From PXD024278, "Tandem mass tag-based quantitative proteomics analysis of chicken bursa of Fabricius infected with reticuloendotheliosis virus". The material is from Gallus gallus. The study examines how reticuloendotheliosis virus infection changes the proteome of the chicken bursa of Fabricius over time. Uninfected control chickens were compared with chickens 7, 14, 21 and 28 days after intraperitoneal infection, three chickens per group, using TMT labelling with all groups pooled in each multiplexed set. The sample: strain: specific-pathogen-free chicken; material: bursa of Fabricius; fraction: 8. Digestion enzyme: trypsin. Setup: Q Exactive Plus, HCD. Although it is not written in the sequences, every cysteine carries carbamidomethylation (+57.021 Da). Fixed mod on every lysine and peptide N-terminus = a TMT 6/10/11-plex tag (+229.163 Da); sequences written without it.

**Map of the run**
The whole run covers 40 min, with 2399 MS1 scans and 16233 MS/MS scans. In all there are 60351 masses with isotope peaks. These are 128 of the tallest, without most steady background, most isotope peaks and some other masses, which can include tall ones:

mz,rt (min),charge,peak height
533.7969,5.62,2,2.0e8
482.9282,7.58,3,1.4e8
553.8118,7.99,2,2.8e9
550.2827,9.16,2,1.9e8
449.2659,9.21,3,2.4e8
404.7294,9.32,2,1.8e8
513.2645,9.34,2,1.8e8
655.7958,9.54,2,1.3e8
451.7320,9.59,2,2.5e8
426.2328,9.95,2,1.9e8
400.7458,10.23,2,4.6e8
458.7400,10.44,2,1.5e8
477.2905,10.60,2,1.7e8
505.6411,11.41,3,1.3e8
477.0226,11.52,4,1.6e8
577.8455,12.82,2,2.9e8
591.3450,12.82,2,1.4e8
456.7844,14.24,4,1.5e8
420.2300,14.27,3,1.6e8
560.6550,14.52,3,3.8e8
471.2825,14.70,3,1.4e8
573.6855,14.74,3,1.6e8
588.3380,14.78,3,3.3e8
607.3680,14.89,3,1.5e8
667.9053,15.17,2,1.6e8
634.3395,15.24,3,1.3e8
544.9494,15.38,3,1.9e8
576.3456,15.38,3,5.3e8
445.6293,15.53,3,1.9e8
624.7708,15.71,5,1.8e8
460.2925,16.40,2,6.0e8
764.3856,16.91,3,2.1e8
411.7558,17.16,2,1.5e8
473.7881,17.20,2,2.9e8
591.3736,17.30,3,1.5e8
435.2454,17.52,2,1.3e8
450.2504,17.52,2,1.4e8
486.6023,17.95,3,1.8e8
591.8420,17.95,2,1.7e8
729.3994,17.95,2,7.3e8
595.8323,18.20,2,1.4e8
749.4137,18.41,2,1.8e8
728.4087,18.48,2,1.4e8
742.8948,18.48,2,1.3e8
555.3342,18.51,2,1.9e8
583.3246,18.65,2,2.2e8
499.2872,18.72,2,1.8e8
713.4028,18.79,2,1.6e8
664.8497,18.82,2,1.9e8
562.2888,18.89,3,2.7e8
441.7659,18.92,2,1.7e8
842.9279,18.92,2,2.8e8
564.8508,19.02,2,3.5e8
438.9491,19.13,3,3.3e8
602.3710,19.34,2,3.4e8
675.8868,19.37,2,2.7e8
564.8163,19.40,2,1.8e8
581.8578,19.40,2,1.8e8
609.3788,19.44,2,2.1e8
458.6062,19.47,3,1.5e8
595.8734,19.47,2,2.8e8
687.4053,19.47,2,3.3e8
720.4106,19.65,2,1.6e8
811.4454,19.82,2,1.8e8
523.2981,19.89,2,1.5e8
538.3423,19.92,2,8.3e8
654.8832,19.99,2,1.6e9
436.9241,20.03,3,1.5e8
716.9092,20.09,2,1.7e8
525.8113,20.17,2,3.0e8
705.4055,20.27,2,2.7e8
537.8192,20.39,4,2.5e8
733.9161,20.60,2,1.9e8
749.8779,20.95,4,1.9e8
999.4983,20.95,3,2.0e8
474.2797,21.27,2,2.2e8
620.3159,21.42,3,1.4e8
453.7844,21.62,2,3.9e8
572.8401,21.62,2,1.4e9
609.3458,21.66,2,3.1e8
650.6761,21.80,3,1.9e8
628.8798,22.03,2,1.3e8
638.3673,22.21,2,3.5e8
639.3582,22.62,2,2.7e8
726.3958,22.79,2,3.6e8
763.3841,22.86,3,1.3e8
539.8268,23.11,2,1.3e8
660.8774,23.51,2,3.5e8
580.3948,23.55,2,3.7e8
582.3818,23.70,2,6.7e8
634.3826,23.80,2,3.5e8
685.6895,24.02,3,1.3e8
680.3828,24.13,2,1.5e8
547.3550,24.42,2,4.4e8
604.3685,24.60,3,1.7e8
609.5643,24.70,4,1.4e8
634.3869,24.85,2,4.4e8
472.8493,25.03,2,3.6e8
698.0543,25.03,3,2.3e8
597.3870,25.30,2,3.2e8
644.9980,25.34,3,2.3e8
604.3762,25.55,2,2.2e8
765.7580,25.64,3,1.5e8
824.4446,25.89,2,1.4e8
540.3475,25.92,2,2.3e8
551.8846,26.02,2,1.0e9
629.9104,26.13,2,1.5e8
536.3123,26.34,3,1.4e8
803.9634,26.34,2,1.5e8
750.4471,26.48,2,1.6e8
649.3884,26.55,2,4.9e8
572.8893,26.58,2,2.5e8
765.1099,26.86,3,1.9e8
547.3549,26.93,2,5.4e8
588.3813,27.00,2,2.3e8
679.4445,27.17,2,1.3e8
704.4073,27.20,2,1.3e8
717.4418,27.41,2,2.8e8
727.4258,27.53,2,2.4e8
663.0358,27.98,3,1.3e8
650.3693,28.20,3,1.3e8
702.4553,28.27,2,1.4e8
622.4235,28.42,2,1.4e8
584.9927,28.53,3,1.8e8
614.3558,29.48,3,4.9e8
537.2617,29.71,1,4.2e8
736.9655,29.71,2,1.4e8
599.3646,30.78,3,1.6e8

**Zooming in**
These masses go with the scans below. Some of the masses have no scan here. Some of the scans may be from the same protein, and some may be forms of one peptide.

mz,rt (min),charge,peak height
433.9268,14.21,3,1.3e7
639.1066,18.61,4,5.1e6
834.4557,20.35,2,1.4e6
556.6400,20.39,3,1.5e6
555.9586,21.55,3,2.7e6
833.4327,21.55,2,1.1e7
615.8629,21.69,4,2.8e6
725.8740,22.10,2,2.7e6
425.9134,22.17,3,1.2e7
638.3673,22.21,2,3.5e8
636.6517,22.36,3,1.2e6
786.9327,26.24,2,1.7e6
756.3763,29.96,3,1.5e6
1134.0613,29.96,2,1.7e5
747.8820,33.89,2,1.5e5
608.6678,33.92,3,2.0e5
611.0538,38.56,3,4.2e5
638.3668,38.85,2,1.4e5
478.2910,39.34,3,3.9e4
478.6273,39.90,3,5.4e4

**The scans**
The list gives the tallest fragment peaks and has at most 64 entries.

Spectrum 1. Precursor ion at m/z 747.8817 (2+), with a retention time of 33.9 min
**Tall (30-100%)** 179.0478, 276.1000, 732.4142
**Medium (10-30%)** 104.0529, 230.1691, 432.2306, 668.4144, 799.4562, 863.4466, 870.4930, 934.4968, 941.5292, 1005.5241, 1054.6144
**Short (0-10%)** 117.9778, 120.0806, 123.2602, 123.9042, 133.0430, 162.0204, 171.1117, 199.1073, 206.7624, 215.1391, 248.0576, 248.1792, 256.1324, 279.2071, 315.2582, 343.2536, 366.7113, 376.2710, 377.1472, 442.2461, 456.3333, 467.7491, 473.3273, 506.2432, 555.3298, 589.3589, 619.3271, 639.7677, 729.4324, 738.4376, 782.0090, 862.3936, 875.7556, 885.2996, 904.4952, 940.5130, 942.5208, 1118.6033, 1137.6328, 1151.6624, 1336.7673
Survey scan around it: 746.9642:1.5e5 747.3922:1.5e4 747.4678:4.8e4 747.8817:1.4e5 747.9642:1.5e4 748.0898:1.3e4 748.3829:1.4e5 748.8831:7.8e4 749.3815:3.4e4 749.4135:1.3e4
Assignments: 179.0478 -> y1+ +C | 276.1000 -> y2+ +P | 377.1472 -> y3+ +T | 506.2432 -> b2+ +M[Oxidation]E | 619.3271 -> b3+ +L | 732.4142 -> b4+ +L | 863.4466 -> b5+ +M | 934.4968 -> b6+ +A | 1005.5241 -> b7+ +A | 1118.6033 -> b8+ +L | 442.2461 -> b2-CH4SO+ | 555.3298 -> b3-CH4SO+ | 668.4144 -> b4-CH4SO+ | 799.4562 -> b5-CH4SO+ | 870.4930 -> b6-CH4SO+ | 941.5292 -> b7-CH4SO+ | 1054.6144 -> b8-CH4SO+ | 171.1117 -> int TP-CO | 199.1073 -> int TP | 215.1391 -> int LT | 104.0529 -> Imm-M | 133.0430 -> Imm-C(cam) | 230.1691 -> whole tag
Putative IDs:
- M[Oxidation]ELLMAALTPC (secure)
From: Mediator of RNA polymerase II transcription subunit 17 (MED17, Q5ZID1)

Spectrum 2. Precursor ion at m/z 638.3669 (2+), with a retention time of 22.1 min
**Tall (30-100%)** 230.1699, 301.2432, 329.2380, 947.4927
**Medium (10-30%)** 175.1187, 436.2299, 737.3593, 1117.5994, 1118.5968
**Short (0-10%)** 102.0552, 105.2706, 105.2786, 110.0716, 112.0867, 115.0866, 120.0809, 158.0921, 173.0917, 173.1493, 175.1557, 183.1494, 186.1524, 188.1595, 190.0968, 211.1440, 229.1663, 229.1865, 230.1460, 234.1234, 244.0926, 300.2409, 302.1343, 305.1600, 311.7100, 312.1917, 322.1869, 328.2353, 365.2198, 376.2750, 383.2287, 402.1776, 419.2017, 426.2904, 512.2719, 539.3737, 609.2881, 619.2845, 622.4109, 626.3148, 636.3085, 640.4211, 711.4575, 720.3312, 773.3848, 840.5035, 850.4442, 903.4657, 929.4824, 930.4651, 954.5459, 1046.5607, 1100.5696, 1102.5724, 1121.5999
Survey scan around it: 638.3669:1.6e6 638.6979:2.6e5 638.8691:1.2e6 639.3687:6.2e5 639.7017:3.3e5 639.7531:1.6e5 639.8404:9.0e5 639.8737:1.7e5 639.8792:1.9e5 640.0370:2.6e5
Assignments: 175.1187 -> y1+ +R | 322.1869 -> y2+ +F | 436.2299 -> y3+ +N | 636.3085 -> y5+ +AE | 737.3593 -> y6+ +T | 850.4442 -> y7+ +I | 947.4927 -> y8+ +P | 329.2380 -> b1+ +V | 426.2904 -> b2+ +P | 539.3737 -> b3+ +I | 640.4211 -> b4+ +T | 711.4575 -> b5+ +A | 840.5035 -> b6+ +E | 954.5459 -> b7+ +N | 158.0921 -> y1-NH3+ | 305.1600 -> y2-NH3+ | 419.2017 -> y3-NH3+ | 619.2845 -> y5-NH3+ | 720.3312 -> y6-NH3+ | 929.4824 -> y8-H2O+ | 930.4651 -> y8-NH3+ | 622.4109 -> b4-H2O+ | 301.2432 -> a1+ | 173.0917 -> int TA | 183.1494 -> int PI-CO | 211.1440 -> int PI | 244.0926 -> int EN | 302.1343 -> int TAE | 312.1917 -> int PIT | 383.2287 -> int PITA | 512.2719 -> int PITAE | 626.3148 -> int PITAEN | 102.0552 -> Imm-E | 112.0867 -> Imm-R-NH3 | 120.0809 -> Imm-F | 230.1699 -> whole tag
Putative IDs:
- VPITAENFR (secure)
From: Peptidyl-prolyl cis-trans isomerase (D0EKR3)

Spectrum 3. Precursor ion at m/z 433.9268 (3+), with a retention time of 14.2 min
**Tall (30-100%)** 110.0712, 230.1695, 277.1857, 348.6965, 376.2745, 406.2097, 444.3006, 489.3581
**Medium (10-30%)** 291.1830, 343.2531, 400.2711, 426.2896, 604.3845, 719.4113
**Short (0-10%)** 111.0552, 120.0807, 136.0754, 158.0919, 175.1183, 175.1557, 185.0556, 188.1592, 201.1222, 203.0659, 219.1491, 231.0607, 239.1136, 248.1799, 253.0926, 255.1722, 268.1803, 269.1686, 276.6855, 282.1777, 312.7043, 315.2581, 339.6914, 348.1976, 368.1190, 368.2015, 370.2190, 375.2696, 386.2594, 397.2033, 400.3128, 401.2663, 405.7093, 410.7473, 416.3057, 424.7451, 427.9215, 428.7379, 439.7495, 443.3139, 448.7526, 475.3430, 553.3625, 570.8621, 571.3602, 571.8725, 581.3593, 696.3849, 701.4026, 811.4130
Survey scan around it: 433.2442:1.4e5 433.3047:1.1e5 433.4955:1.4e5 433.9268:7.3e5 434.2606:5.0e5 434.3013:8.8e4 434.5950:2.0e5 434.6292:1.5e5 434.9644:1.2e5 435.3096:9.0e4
Assignments: 376.2745 -> y1+ +K | 489.3581 -> y2+ +I | 604.3845 -> y3+ +D | 719.4113 -> y4+ +D | 428.7379 -> y5++ +H | 343.2531 -> b1+ +L | 444.3006 -> b2+ +T | 581.3593 -> b3+ +H | 291.1830 -> b3++ | 696.3849 -> b4+ +D | 348.6965 -> b4++ | 811.4130 -> b5+ +D | 406.2097 -> b5++ | 701.4026 -> y4-H2O+ | 426.2896 -> b2-H2O+ | 282.1777 -> b3-H2O++ | 339.6914 -> b4-H2O++ | 397.2033 -> b5-H2O++ | 315.2581 -> a1+ | 416.3057 -> a2+ | 553.3625 -> a3+ | 427.9215 -> prec-H2O+++ | 203.0659 -> int DD-CO | 231.0607 -> int DD | 239.1136 -> int TH | 253.0926 -> int HD | 368.1190 -> int HDD | 110.0712 -> Imm-H | 230.1695 -> whole tag
Putative IDs:
- LTHDDIK (secure)
From: tRNA (adenine(58)-N(1))-methyltransferase non-catalytic subunit TRM6 (TRMT6, A0A8V0Z2L3)

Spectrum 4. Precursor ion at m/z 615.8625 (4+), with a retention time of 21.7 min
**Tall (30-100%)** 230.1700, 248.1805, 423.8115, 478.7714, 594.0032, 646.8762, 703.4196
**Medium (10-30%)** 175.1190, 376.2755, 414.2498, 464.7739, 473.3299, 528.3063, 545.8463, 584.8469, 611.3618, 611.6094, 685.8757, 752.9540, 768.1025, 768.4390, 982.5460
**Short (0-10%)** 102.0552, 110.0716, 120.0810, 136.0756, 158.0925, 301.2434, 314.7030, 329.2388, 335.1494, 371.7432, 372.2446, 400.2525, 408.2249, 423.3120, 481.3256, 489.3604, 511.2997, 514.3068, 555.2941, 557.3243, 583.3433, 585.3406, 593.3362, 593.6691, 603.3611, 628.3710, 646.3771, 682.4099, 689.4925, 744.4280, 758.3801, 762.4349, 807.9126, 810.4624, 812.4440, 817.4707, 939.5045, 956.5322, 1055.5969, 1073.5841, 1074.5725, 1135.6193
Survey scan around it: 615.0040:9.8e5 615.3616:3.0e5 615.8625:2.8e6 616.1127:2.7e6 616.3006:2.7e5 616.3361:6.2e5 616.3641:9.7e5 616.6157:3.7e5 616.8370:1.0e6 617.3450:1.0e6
Assignments: 376.2755 -> y1+ +K | 489.3604 -> y2+ +L | 423.8115 -> y3++ +K | 481.3256 -> y4++ +D | 545.8463 -> y5++ +E | 603.3611 -> y6++ +D | 646.8762 -> y7++ +S | 703.4196 -> y8++ +L | 752.9540 -> y9++ +V | 817.4707 -> y10++ +E | 314.7030 -> b3++ +RLE | 414.2498 -> b5++ +AQ | 956.5322 -> b6+ +E | 478.7714 -> b6++ | 1055.5969 -> b7+ +V | 528.3063 -> b7++ | 584.8469 -> b8++ +L | 685.8757 -> b10++ +SD | 807.9126 -> b12++ +ED | 682.4099 -> b4-NH3+ | 810.4624 -> b5-NH3+ | 939.5045 -> b6-NH3+ | 611.3618 -> prec-H2O++++ | 611.6094 -> prec-NH3++++ | 102.0552 -> Imm-E | 230.1700 -> whole tag
Putative IDs:
- RLEAQEVLSDEDKLK (secure)
From: Bromodomain adjacent to zinc finger domain 2A (BAZ2A, A0A8V1A3T5)

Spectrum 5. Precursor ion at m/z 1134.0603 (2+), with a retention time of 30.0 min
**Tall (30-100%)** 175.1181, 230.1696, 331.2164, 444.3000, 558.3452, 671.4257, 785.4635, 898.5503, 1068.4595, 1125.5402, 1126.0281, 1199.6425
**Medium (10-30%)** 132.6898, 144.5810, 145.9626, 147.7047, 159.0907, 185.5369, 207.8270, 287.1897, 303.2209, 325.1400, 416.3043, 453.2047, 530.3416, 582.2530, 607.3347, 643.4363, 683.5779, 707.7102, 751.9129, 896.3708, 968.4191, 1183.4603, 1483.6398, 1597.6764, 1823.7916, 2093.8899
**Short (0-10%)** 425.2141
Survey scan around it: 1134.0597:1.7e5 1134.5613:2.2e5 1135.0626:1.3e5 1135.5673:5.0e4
Assignments: 175.1181 -> y1+ +R | 453.2047 -> y3+ +YD | 582.2530 -> y4+ +E | 896.3708 -> y7+ +GQE | 1068.4595 -> y9+ +TA | 1823.7916 -> y15+ | 331.2164 -> b1+ +T | 444.3000 -> b2+ +I | 558.3452 -> b3+ +N | 671.4257 -> b4+ +L | 785.4635 -> b5+ +N | 898.5503 -> b6+ +L | 1199.6425 -> b8+ +WD | 303.2209 -> a1+ | 416.3043 -> a2+ | 530.3416 -> a3+ | 1125.5402 -> prec-NH3++ | 159.0907 -> Imm-W | 230.1696 -> whole tag
Putative IDs:
- TINLNLWDTAGQEEYDR (secure)
From: Rho-related GTP-binding protein RhoG (RHOG, R4GMA6)

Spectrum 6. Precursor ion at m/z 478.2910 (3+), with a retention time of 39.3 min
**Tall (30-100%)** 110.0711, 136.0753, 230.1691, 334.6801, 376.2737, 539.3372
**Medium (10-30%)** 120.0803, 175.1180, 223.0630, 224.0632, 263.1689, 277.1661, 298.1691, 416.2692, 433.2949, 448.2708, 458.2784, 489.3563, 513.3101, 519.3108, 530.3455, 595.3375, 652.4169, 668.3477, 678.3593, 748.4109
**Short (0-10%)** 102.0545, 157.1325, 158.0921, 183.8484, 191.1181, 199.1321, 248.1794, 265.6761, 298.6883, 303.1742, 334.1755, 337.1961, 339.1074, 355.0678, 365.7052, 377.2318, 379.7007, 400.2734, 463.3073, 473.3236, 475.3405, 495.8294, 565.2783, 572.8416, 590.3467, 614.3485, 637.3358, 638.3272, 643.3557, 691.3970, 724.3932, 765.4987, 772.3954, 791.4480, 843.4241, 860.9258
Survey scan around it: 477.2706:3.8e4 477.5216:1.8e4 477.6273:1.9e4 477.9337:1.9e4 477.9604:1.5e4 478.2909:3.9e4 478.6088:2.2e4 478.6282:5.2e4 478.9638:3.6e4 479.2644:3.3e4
Assignments: 376.2737 -> y1+ +K | 539.3372 -> y2+ +Y | 652.4169 -> y3+ +I | 765.4987 -> y4+ +L | 416.2692 -> b2+ +SV | 277.1661 -> b3++ +H | 668.3477 -> b4+ +D | 334.6801 -> b4++ | 110.0711 -> Imm-H | 136.0753 -> Imm-Y | 230.1691 -> whole tag
Putative IDs:
- SVHDLIYK (secure)
From: Large ribosomal subunit protein uL30 (RPL7, Q5ZJ56)

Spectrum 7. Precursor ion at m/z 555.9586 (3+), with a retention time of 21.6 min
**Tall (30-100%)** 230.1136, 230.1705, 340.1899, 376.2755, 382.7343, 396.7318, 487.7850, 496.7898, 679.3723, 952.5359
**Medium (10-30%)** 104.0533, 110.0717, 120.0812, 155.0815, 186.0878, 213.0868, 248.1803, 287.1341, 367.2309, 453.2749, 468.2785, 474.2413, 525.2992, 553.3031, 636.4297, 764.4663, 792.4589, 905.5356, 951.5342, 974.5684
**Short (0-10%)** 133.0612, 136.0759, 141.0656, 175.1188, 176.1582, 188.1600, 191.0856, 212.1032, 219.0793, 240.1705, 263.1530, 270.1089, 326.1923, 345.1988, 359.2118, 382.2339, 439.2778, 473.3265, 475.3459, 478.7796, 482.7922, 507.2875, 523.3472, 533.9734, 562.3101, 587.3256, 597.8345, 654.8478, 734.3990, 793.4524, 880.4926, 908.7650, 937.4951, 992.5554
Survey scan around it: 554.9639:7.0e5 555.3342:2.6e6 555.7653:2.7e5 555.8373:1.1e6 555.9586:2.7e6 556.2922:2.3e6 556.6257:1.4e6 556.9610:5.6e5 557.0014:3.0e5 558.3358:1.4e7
Assignments: 133.0612 -> y1+ +N | 230.1136 -> y2+ +P | 287.1341 -> y3+ +G | 367.2309 -> b1+ +H | 468.2785 -> b2+ +T | 525.2992 -> b3+ +G | 263.1530 -> b3++ | 679.3723 -> b5+ +PG | 340.1899 -> b5++ | 792.4589 -> b6+ +I | 396.7318 -> b6++ | 905.5356 -> b7+ +L | 453.2749 -> b7++ | 496.7898 -> b8++ +S | 562.3101 -> b9++ +M | 597.8345 -> b10++ +A | 654.8478 -> b11++ +N | 212.1032 -> y2-H2O+ | 213.0868 -> y2-NH3+ | 270.1089 -> y3-NH3+ | 507.2875 -> b3-H2O+ | 974.5684 -> b8-H2O+ | 487.7850 -> b8-H2O++ | 553.3031 -> b9-H2O++ | 764.4663 -> a6+ | 155.0815 -> int GP | 186.0878 -> int AN | 191.0856 -> int SM-CO | 219.0793 -> int SM | 104.0533 -> Imm-M | 110.0717 -> Imm-H | 230.1705 -> whole tag
Putative IDs:
- HTGPGILSMANAGPN (secure)
From: Peptidyl-prolyl cis-trans isomerase (D0EKR3)

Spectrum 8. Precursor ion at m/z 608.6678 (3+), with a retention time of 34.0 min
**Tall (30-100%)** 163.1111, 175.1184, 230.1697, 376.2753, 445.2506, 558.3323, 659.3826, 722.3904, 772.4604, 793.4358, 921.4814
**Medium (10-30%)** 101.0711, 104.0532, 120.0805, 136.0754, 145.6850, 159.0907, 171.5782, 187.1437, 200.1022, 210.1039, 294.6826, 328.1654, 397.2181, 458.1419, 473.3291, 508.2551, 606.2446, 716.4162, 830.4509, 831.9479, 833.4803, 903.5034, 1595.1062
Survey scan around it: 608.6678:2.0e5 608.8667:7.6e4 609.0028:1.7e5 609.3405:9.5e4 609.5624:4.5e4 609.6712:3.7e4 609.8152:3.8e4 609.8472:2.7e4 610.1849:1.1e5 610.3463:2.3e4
Assignments: 175.1184 -> y1+ +R | 445.2506 -> y4+ +GNV | 558.3323 -> y5+ +L | 659.3826 -> y6+ +T | 772.4604 -> y7+ +L | 903.5034 -> y8+ +M | 508.2551 -> b2+ +YD | 722.3904 -> b4+ +TL | 793.4358 -> b5+ +A | 921.4814 -> b6+ +Q | 200.1022 -> int AQ | 101.0711 -> Imm-Q | 104.0532 -> Imm-M | 136.0754 -> Imm-Y | 230.1697 -> whole tag
Putative IDs:
- YDTLAQMLTLGNVR (secure)
From: tRNA (adenine(58)-N(1))-methyltransferase non-catalytic subunit TRM6 (TRMT6, A0A8V0Z2L3)

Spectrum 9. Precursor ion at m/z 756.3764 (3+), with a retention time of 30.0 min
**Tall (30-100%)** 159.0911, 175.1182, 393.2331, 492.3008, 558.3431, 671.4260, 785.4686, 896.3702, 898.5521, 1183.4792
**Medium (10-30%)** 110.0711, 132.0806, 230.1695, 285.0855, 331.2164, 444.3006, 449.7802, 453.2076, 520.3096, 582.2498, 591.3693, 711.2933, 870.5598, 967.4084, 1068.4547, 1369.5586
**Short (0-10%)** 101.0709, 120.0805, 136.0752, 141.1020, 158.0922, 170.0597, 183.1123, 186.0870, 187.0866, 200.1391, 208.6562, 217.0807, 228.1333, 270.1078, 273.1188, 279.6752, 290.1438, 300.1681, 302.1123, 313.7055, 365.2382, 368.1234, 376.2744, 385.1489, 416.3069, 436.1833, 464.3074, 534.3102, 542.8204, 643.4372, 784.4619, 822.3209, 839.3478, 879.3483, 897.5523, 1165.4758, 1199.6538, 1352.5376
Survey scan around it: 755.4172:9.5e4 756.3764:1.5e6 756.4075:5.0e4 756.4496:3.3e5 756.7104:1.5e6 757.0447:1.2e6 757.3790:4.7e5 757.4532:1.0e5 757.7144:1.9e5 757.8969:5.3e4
The same neutral mass as scan 5, in a different charge state and at about the same time. The peaks in common include that scan's b5+, b6+, b8+, y1+, y3+, y4+, y7+ and y9+.
Assignments: 175.1182 -> y1+ +R | 290.1438 -> y2+ +D | 453.2076 -> y3+ +Y | 582.2498 -> y4+ +E | 711.2933 -> y5+ +E | 839.3478 -> y6+ +Q | 896.3702 -> y7+ +G | 967.4084 -> y8+ +A | 1068.4547 -> y9+ +T | 1183.4792 -> y10+ +D | 1369.5586 -> y11+ +W | 331.2164 -> b1+ +T | 444.3006 -> b2+ +I | 558.3431 -> b3+ +N | 671.4260 -> b4+ +L | 785.4686 -> b5+ +N | 898.5521 -> b6+ +L | 1199.6538 -> b8+ +WD | 158.0922 -> y1-NH3+ | 273.1188 -> y2-NH3+ | 436.1833 -> y3-NH3+ | 822.3209 -> y6-NH3+ | 879.3483 -> y7-NH3+ | 1165.4758 -> y10-H2O+ | 1352.5376 -> y11-NH3+ | 416.3069 -> a2+ | 870.5598 -> a6+ | 186.0870 -> int GQ | 200.1391 -> int IN-CO | 217.0807 -> int DT | 228.1333 -> int IN | 300.1681 -> int LW | 302.1123 -> int WD | 101.0709 -> Imm-Q | 136.0752 -> Imm-Y | 159.0911 -> Imm-W | 230.1695 -> whole tag
Putative IDs:
- TINLNLWDTAGQEEYDR (secure)
From: Rho-related GTP-binding protein RhoG (RHOG, R4GMA6)

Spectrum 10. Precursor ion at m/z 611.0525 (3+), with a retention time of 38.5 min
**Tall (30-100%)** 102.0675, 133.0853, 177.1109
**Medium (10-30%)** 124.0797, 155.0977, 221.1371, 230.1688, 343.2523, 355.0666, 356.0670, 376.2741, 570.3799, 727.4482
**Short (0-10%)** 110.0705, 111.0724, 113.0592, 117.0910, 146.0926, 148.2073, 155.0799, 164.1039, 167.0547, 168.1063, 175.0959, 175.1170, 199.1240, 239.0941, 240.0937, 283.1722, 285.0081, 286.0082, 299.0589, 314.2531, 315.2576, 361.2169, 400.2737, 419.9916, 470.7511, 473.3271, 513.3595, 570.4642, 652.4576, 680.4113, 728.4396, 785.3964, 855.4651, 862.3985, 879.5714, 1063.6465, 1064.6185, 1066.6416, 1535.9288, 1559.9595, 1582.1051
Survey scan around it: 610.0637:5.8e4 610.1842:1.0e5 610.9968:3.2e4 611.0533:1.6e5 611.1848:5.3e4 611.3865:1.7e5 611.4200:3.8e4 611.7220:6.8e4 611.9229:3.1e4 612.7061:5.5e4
Assignments: no ion series assigned
Putative IDs: unknown

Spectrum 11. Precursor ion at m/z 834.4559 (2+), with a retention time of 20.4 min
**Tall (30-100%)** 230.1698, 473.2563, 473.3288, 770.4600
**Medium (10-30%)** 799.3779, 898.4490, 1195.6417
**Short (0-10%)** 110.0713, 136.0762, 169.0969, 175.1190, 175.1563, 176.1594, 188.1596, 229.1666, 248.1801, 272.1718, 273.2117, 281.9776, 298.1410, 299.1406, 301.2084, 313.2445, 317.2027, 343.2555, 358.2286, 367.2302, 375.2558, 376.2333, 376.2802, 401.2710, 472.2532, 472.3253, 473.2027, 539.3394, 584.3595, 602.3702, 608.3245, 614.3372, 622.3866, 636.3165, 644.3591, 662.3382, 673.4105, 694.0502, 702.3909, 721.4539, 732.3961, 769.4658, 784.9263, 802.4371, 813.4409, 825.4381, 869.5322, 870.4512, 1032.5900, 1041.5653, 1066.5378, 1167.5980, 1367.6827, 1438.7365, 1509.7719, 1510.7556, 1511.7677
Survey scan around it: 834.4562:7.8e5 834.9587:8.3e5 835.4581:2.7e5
Assignments: 376.2802 -> y1+ +K | 473.3288 -> y2+ +P | 602.3702 -> y3+ +E | 673.4105 -> y4+ +A | 770.4600 -> y5+ +P | 869.5322 -> y6+ +V | 1032.5900 -> y7+ +Y | 1195.6417 -> y8+ +Y | 1367.6827 -> y10+ +GN[Deamidated] | 301.2084 -> b1+ +A | 358.2286 -> b2+ +G | 473.2563 -> b3+ +N[Deamidated] | 636.3165 -> b4+ +Y | 799.3779 -> b5+ +Y | 898.4490 -> b6+ +V | 1066.5378 -> b8+ +PA | 584.3595 -> y3-H2O+ | 273.2117 -> a1+ | 608.3245 -> a4+ | 870.4512 -> a6+ | 825.4381 -> prec-H2O++ | 169.0969 -> int PA | 298.1410 -> int PAE | 136.0762 -> Imm-Y | 230.1698 -> whole tag
Putative IDs:
- AGN[Deamidated]YYVPAEPK (secure)
From: Large ribosomal subunit protein uL30 (RPL7, Q5ZJ56)

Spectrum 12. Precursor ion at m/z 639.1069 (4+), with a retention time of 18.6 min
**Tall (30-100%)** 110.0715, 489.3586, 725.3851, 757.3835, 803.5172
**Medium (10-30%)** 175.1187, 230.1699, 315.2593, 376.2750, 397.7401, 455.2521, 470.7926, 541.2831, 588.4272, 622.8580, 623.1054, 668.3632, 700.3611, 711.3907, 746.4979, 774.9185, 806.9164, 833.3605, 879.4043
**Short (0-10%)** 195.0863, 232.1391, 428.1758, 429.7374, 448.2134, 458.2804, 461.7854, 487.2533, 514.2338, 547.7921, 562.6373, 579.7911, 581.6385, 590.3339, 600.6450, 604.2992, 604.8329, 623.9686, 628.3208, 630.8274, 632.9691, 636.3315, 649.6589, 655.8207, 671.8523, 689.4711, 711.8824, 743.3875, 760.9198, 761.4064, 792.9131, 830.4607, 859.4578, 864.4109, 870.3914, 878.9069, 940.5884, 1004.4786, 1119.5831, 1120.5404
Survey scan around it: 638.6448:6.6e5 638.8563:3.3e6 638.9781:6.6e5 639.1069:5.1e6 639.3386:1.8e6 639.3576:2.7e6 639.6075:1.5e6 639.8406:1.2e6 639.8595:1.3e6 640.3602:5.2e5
Assignments: no ion series assigned
Putative IDs: unassigned

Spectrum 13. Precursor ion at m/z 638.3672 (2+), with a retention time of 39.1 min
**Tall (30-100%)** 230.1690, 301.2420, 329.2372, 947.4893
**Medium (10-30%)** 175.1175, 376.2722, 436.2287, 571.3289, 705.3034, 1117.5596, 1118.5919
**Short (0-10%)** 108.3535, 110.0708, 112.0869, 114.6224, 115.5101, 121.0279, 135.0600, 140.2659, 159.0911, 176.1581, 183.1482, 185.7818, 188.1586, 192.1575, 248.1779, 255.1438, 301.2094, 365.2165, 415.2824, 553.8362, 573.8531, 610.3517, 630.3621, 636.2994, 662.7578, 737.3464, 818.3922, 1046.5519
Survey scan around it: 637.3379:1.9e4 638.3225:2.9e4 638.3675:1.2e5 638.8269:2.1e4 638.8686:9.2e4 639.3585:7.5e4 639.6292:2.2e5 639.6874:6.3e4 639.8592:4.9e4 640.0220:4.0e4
The same precursor as scan 2, but 17 min later. The peaks in common include scan 2's b1+, y1+, y3+, y5+, y6+ and y8+.
Assignments: 175.1175 -> y1+ +R | 436.2287 -> y3+ +NF | 636.2994 -> y5+ +AE | 737.3464 -> y6+ +T | 947.4893 -> y8+ +PI | 329.2372 -> b1+ +V | 301.2420 -> a1+ | 112.0869 -> Imm-R-NH3 | 230.1690 -> whole tag
Putative IDs:
- VPITAENFR (secure)
From: Peptidyl-prolyl cis-trans isomerase (D0EKR3)

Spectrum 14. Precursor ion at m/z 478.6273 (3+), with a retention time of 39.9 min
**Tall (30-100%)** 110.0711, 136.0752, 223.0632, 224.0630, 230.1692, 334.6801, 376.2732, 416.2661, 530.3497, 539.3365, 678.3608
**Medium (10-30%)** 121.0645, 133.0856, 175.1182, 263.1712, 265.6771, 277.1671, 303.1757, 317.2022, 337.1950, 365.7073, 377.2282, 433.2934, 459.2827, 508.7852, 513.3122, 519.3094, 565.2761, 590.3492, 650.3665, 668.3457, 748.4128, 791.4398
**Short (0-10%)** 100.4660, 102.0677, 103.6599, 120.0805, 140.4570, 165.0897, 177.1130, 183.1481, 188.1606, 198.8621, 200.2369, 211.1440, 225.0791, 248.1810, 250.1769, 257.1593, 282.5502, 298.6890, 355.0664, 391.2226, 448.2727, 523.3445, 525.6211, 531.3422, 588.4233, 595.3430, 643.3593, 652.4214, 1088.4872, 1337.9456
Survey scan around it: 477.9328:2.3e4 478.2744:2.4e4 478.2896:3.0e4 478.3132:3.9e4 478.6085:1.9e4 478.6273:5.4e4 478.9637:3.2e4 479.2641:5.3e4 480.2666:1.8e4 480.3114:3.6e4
Assignments: 376.2732 -> y1+ +K | 539.3365 -> y2+ +Y | 652.4214 -> y3+ +I | 317.2022 -> b1+ +S | 416.2661 -> b2+ +V | 277.1671 -> b3++ +H | 668.3457 -> b4+ +D | 334.6801 -> b4++ | 391.2226 -> b5++ +L | 110.0711 -> Imm-H | 136.0752 -> Imm-Y | 230.1692 -> whole tag
Putative IDs:
- SVHDLIYK selected as M+1 (probable)
From: Large ribosomal subunit protein uL30 (RPL7, Q5ZJ56)

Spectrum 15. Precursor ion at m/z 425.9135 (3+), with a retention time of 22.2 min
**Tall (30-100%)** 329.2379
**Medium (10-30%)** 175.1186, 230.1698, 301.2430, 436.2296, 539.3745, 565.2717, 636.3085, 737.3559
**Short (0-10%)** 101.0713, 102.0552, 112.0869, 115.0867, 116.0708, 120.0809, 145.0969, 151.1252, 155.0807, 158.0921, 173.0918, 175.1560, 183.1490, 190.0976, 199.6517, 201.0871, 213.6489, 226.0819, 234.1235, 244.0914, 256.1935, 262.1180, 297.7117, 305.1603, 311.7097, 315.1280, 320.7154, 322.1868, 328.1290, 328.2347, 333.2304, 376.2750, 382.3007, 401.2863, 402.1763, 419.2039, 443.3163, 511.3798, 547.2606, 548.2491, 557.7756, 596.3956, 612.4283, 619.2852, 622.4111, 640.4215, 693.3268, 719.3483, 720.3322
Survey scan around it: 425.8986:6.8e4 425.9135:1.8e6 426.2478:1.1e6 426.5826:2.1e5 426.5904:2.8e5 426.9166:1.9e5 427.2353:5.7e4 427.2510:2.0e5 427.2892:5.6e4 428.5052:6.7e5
The same neutral mass as scan 2, at another charge and at about the same time. The peaks in common include that scan's b1+, b3+, b4+, y1+, y2+, y3+, y5+ and y6+.
Assignments: 175.1186 -> y1+ +R | 322.1868 -> y2+ +F | 436.2296 -> y3+ +N | 565.2717 -> y4+ +E | 636.3085 -> y5+ +A | 737.3559 -> y6+ +T | 329.2379 -> b1+ +V | 539.3745 -> b3+ +PI | 640.4215 -> b4+ +T | 158.0921 -> y1-NH3+ | 305.1603 -> y2-NH3+ | 419.2039 -> y3-NH3+ | 547.2606 -> y4-H2O+ | 548.2491 -> y4-NH3+ | 619.2852 -> y5-NH3+ | 719.3483 -> y6-H2O+ | 720.3322 -> y6-NH3+ | 622.4111 -> b4-H2O+ | 301.2430 -> a1+ | 511.3798 -> a3+ | 612.4283 -> a4+ | 145.0969 -> int TA-CO | 155.0807 -> int TA-H2O | 173.0918 -> int TA | 201.0871 -> int AE | 226.0819 -> int EN-H2O | 234.1235 -> int NF-CO | 244.0914 -> int EN | 262.1180 -> int NF | 315.1280 -> int AEN | 102.0552 -> Imm-E | 112.0869 -> Imm-R-NH3 | 120.0809 -> Imm-F | 230.1698 -> whole tag
Putative IDs:
- VPITAENFR (secure)
From: Peptidyl-prolyl cis-trans isomerase (D0EKR3)

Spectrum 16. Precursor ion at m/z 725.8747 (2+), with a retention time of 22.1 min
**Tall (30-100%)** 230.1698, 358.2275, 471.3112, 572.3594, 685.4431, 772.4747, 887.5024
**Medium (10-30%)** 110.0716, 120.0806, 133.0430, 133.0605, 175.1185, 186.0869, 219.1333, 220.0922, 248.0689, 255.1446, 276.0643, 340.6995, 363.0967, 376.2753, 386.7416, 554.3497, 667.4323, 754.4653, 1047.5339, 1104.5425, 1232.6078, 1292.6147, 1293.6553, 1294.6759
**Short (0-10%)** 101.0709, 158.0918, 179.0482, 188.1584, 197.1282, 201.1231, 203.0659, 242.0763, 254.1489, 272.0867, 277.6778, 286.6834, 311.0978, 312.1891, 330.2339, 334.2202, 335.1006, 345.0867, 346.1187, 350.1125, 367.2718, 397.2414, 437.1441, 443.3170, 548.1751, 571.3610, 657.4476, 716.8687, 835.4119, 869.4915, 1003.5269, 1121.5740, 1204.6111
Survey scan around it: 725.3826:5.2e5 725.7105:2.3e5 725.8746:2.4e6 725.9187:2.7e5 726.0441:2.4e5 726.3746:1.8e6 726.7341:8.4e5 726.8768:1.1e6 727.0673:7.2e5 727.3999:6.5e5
Assignments: 219.1333 -> y2+ +LS | 358.2275 -> b1+ +Q | 471.3112 -> b2+ +I | 572.3594 -> b3+ +T | 685.4431 -> b4+ +I | 772.4747 -> b5+ +S | 887.5024 -> b6+ +N[Deamidated] | 1047.5339 -> b7+ +C | 1104.5425 -> b8+ +G | 1232.6078 -> b9+ +Q | 201.1231 -> y2-H2O+ | 554.3497 -> b3-H2O+ | 667.4323 -> b4-H2O+ | 754.4653 -> b5-H2O+ | 869.4915 -> b6-H2O+ | 330.2339 -> a1+ | 443.3170 -> a2+ | 657.4476 -> a4+ | 1204.6111 -> a9+ | 716.8687 -> prec-H2O++ | 158.0918 -> int GQ-CO | 186.0869 -> int GQ | 203.0659 -> int SN[Deamidated] | 248.0689 -> int N[Deamidated]C-CO | 276.0643 -> int N[Deamidated]C | 345.0867 -> int SN[Deamidated]C-H2O | 346.1187 -> int CGQ | 363.0967 -> int SN[Deamidated]C | 101.0709 -> Imm-Q | 133.0430 -> Imm-C(cam) | 230.1698 -> whole tag
Putative IDs:
- QITISN[Deamidated]CGQLS (secure)
From: Peptidyl-prolyl cis-trans isomerase (D0EKR3)

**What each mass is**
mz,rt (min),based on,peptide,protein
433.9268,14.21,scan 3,LTHDDIK,TRMT6
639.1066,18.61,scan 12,not assigned,-
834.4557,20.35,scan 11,AGN[Deamidated]YYVPAEPK,RPL7
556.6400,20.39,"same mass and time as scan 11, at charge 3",AGN[Deamidated]YYVPAEPK,RPL7
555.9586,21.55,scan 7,HTGPGILSMANAGPN,Peptidyl-prolyl cis-trans isomerase (D0EKR3)
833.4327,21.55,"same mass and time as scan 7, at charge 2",HTGPGILSMANAGPN,Peptidyl-prolyl cis-trans isomerase (D0EKR3)
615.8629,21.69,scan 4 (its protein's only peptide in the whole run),RLEAQEVLSDEDKLK,BAZ2A (rests on one peptide)
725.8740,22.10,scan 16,QITISN[Deamidated]CGQLS,Peptidyl-prolyl cis-trans isomerase (D0EKR3)
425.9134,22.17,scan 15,VPITAENFR,Peptidyl-prolyl cis-trans isomerase (D0EKR3)
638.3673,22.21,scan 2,VPITAENFR,Peptidyl-prolyl cis-trans isomerase (D0EKR3)
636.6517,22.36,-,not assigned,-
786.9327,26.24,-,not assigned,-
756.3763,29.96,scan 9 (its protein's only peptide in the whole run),TINLNLWDTAGQEEYDR,RHOG (rests on one peptide)
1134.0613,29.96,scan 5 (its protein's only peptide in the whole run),TINLNLWDTAGQEEYDR,RHOG (rests on one peptide)
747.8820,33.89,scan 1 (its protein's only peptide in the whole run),M[Oxidation]ELLMAALTPC,MED17 (rests on one peptide)
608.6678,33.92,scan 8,YDTLAQMLTLGNVR,TRMT6
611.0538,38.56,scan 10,not assigned,-
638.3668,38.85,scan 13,VPITAENFR,Peptidyl-prolyl cis-trans isomerase (D0EKR3)
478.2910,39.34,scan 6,SVHDLIYK,RPL7
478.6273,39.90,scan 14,SVHDLIYK selected as M+1,RPL7

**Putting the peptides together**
- Scans 2, 7, 13, 15 and 16: 3 peptides of Peptidyl-prolyl cis-trans isomerase (D0EKR3). These scans cover residues 29-37, 92-106 and 155-165 of its 165 residues.
- Scans 3 and 8: 2 peptides of tRNA (adenine(58)-N(1))-methyltransferase non-catalytic subunit TRM6 (TRMT6, A0A8V0Z2L3). These scans cover residues 97-103 and 176-189 of its 484 residues.
- Scans 6, 11 and 14: 2 peptides of Large ribosomal subunit protein uL30 (RPL7, Q5ZJ56). These scans cover residues 76-86 and 147-154 of its 246 residues.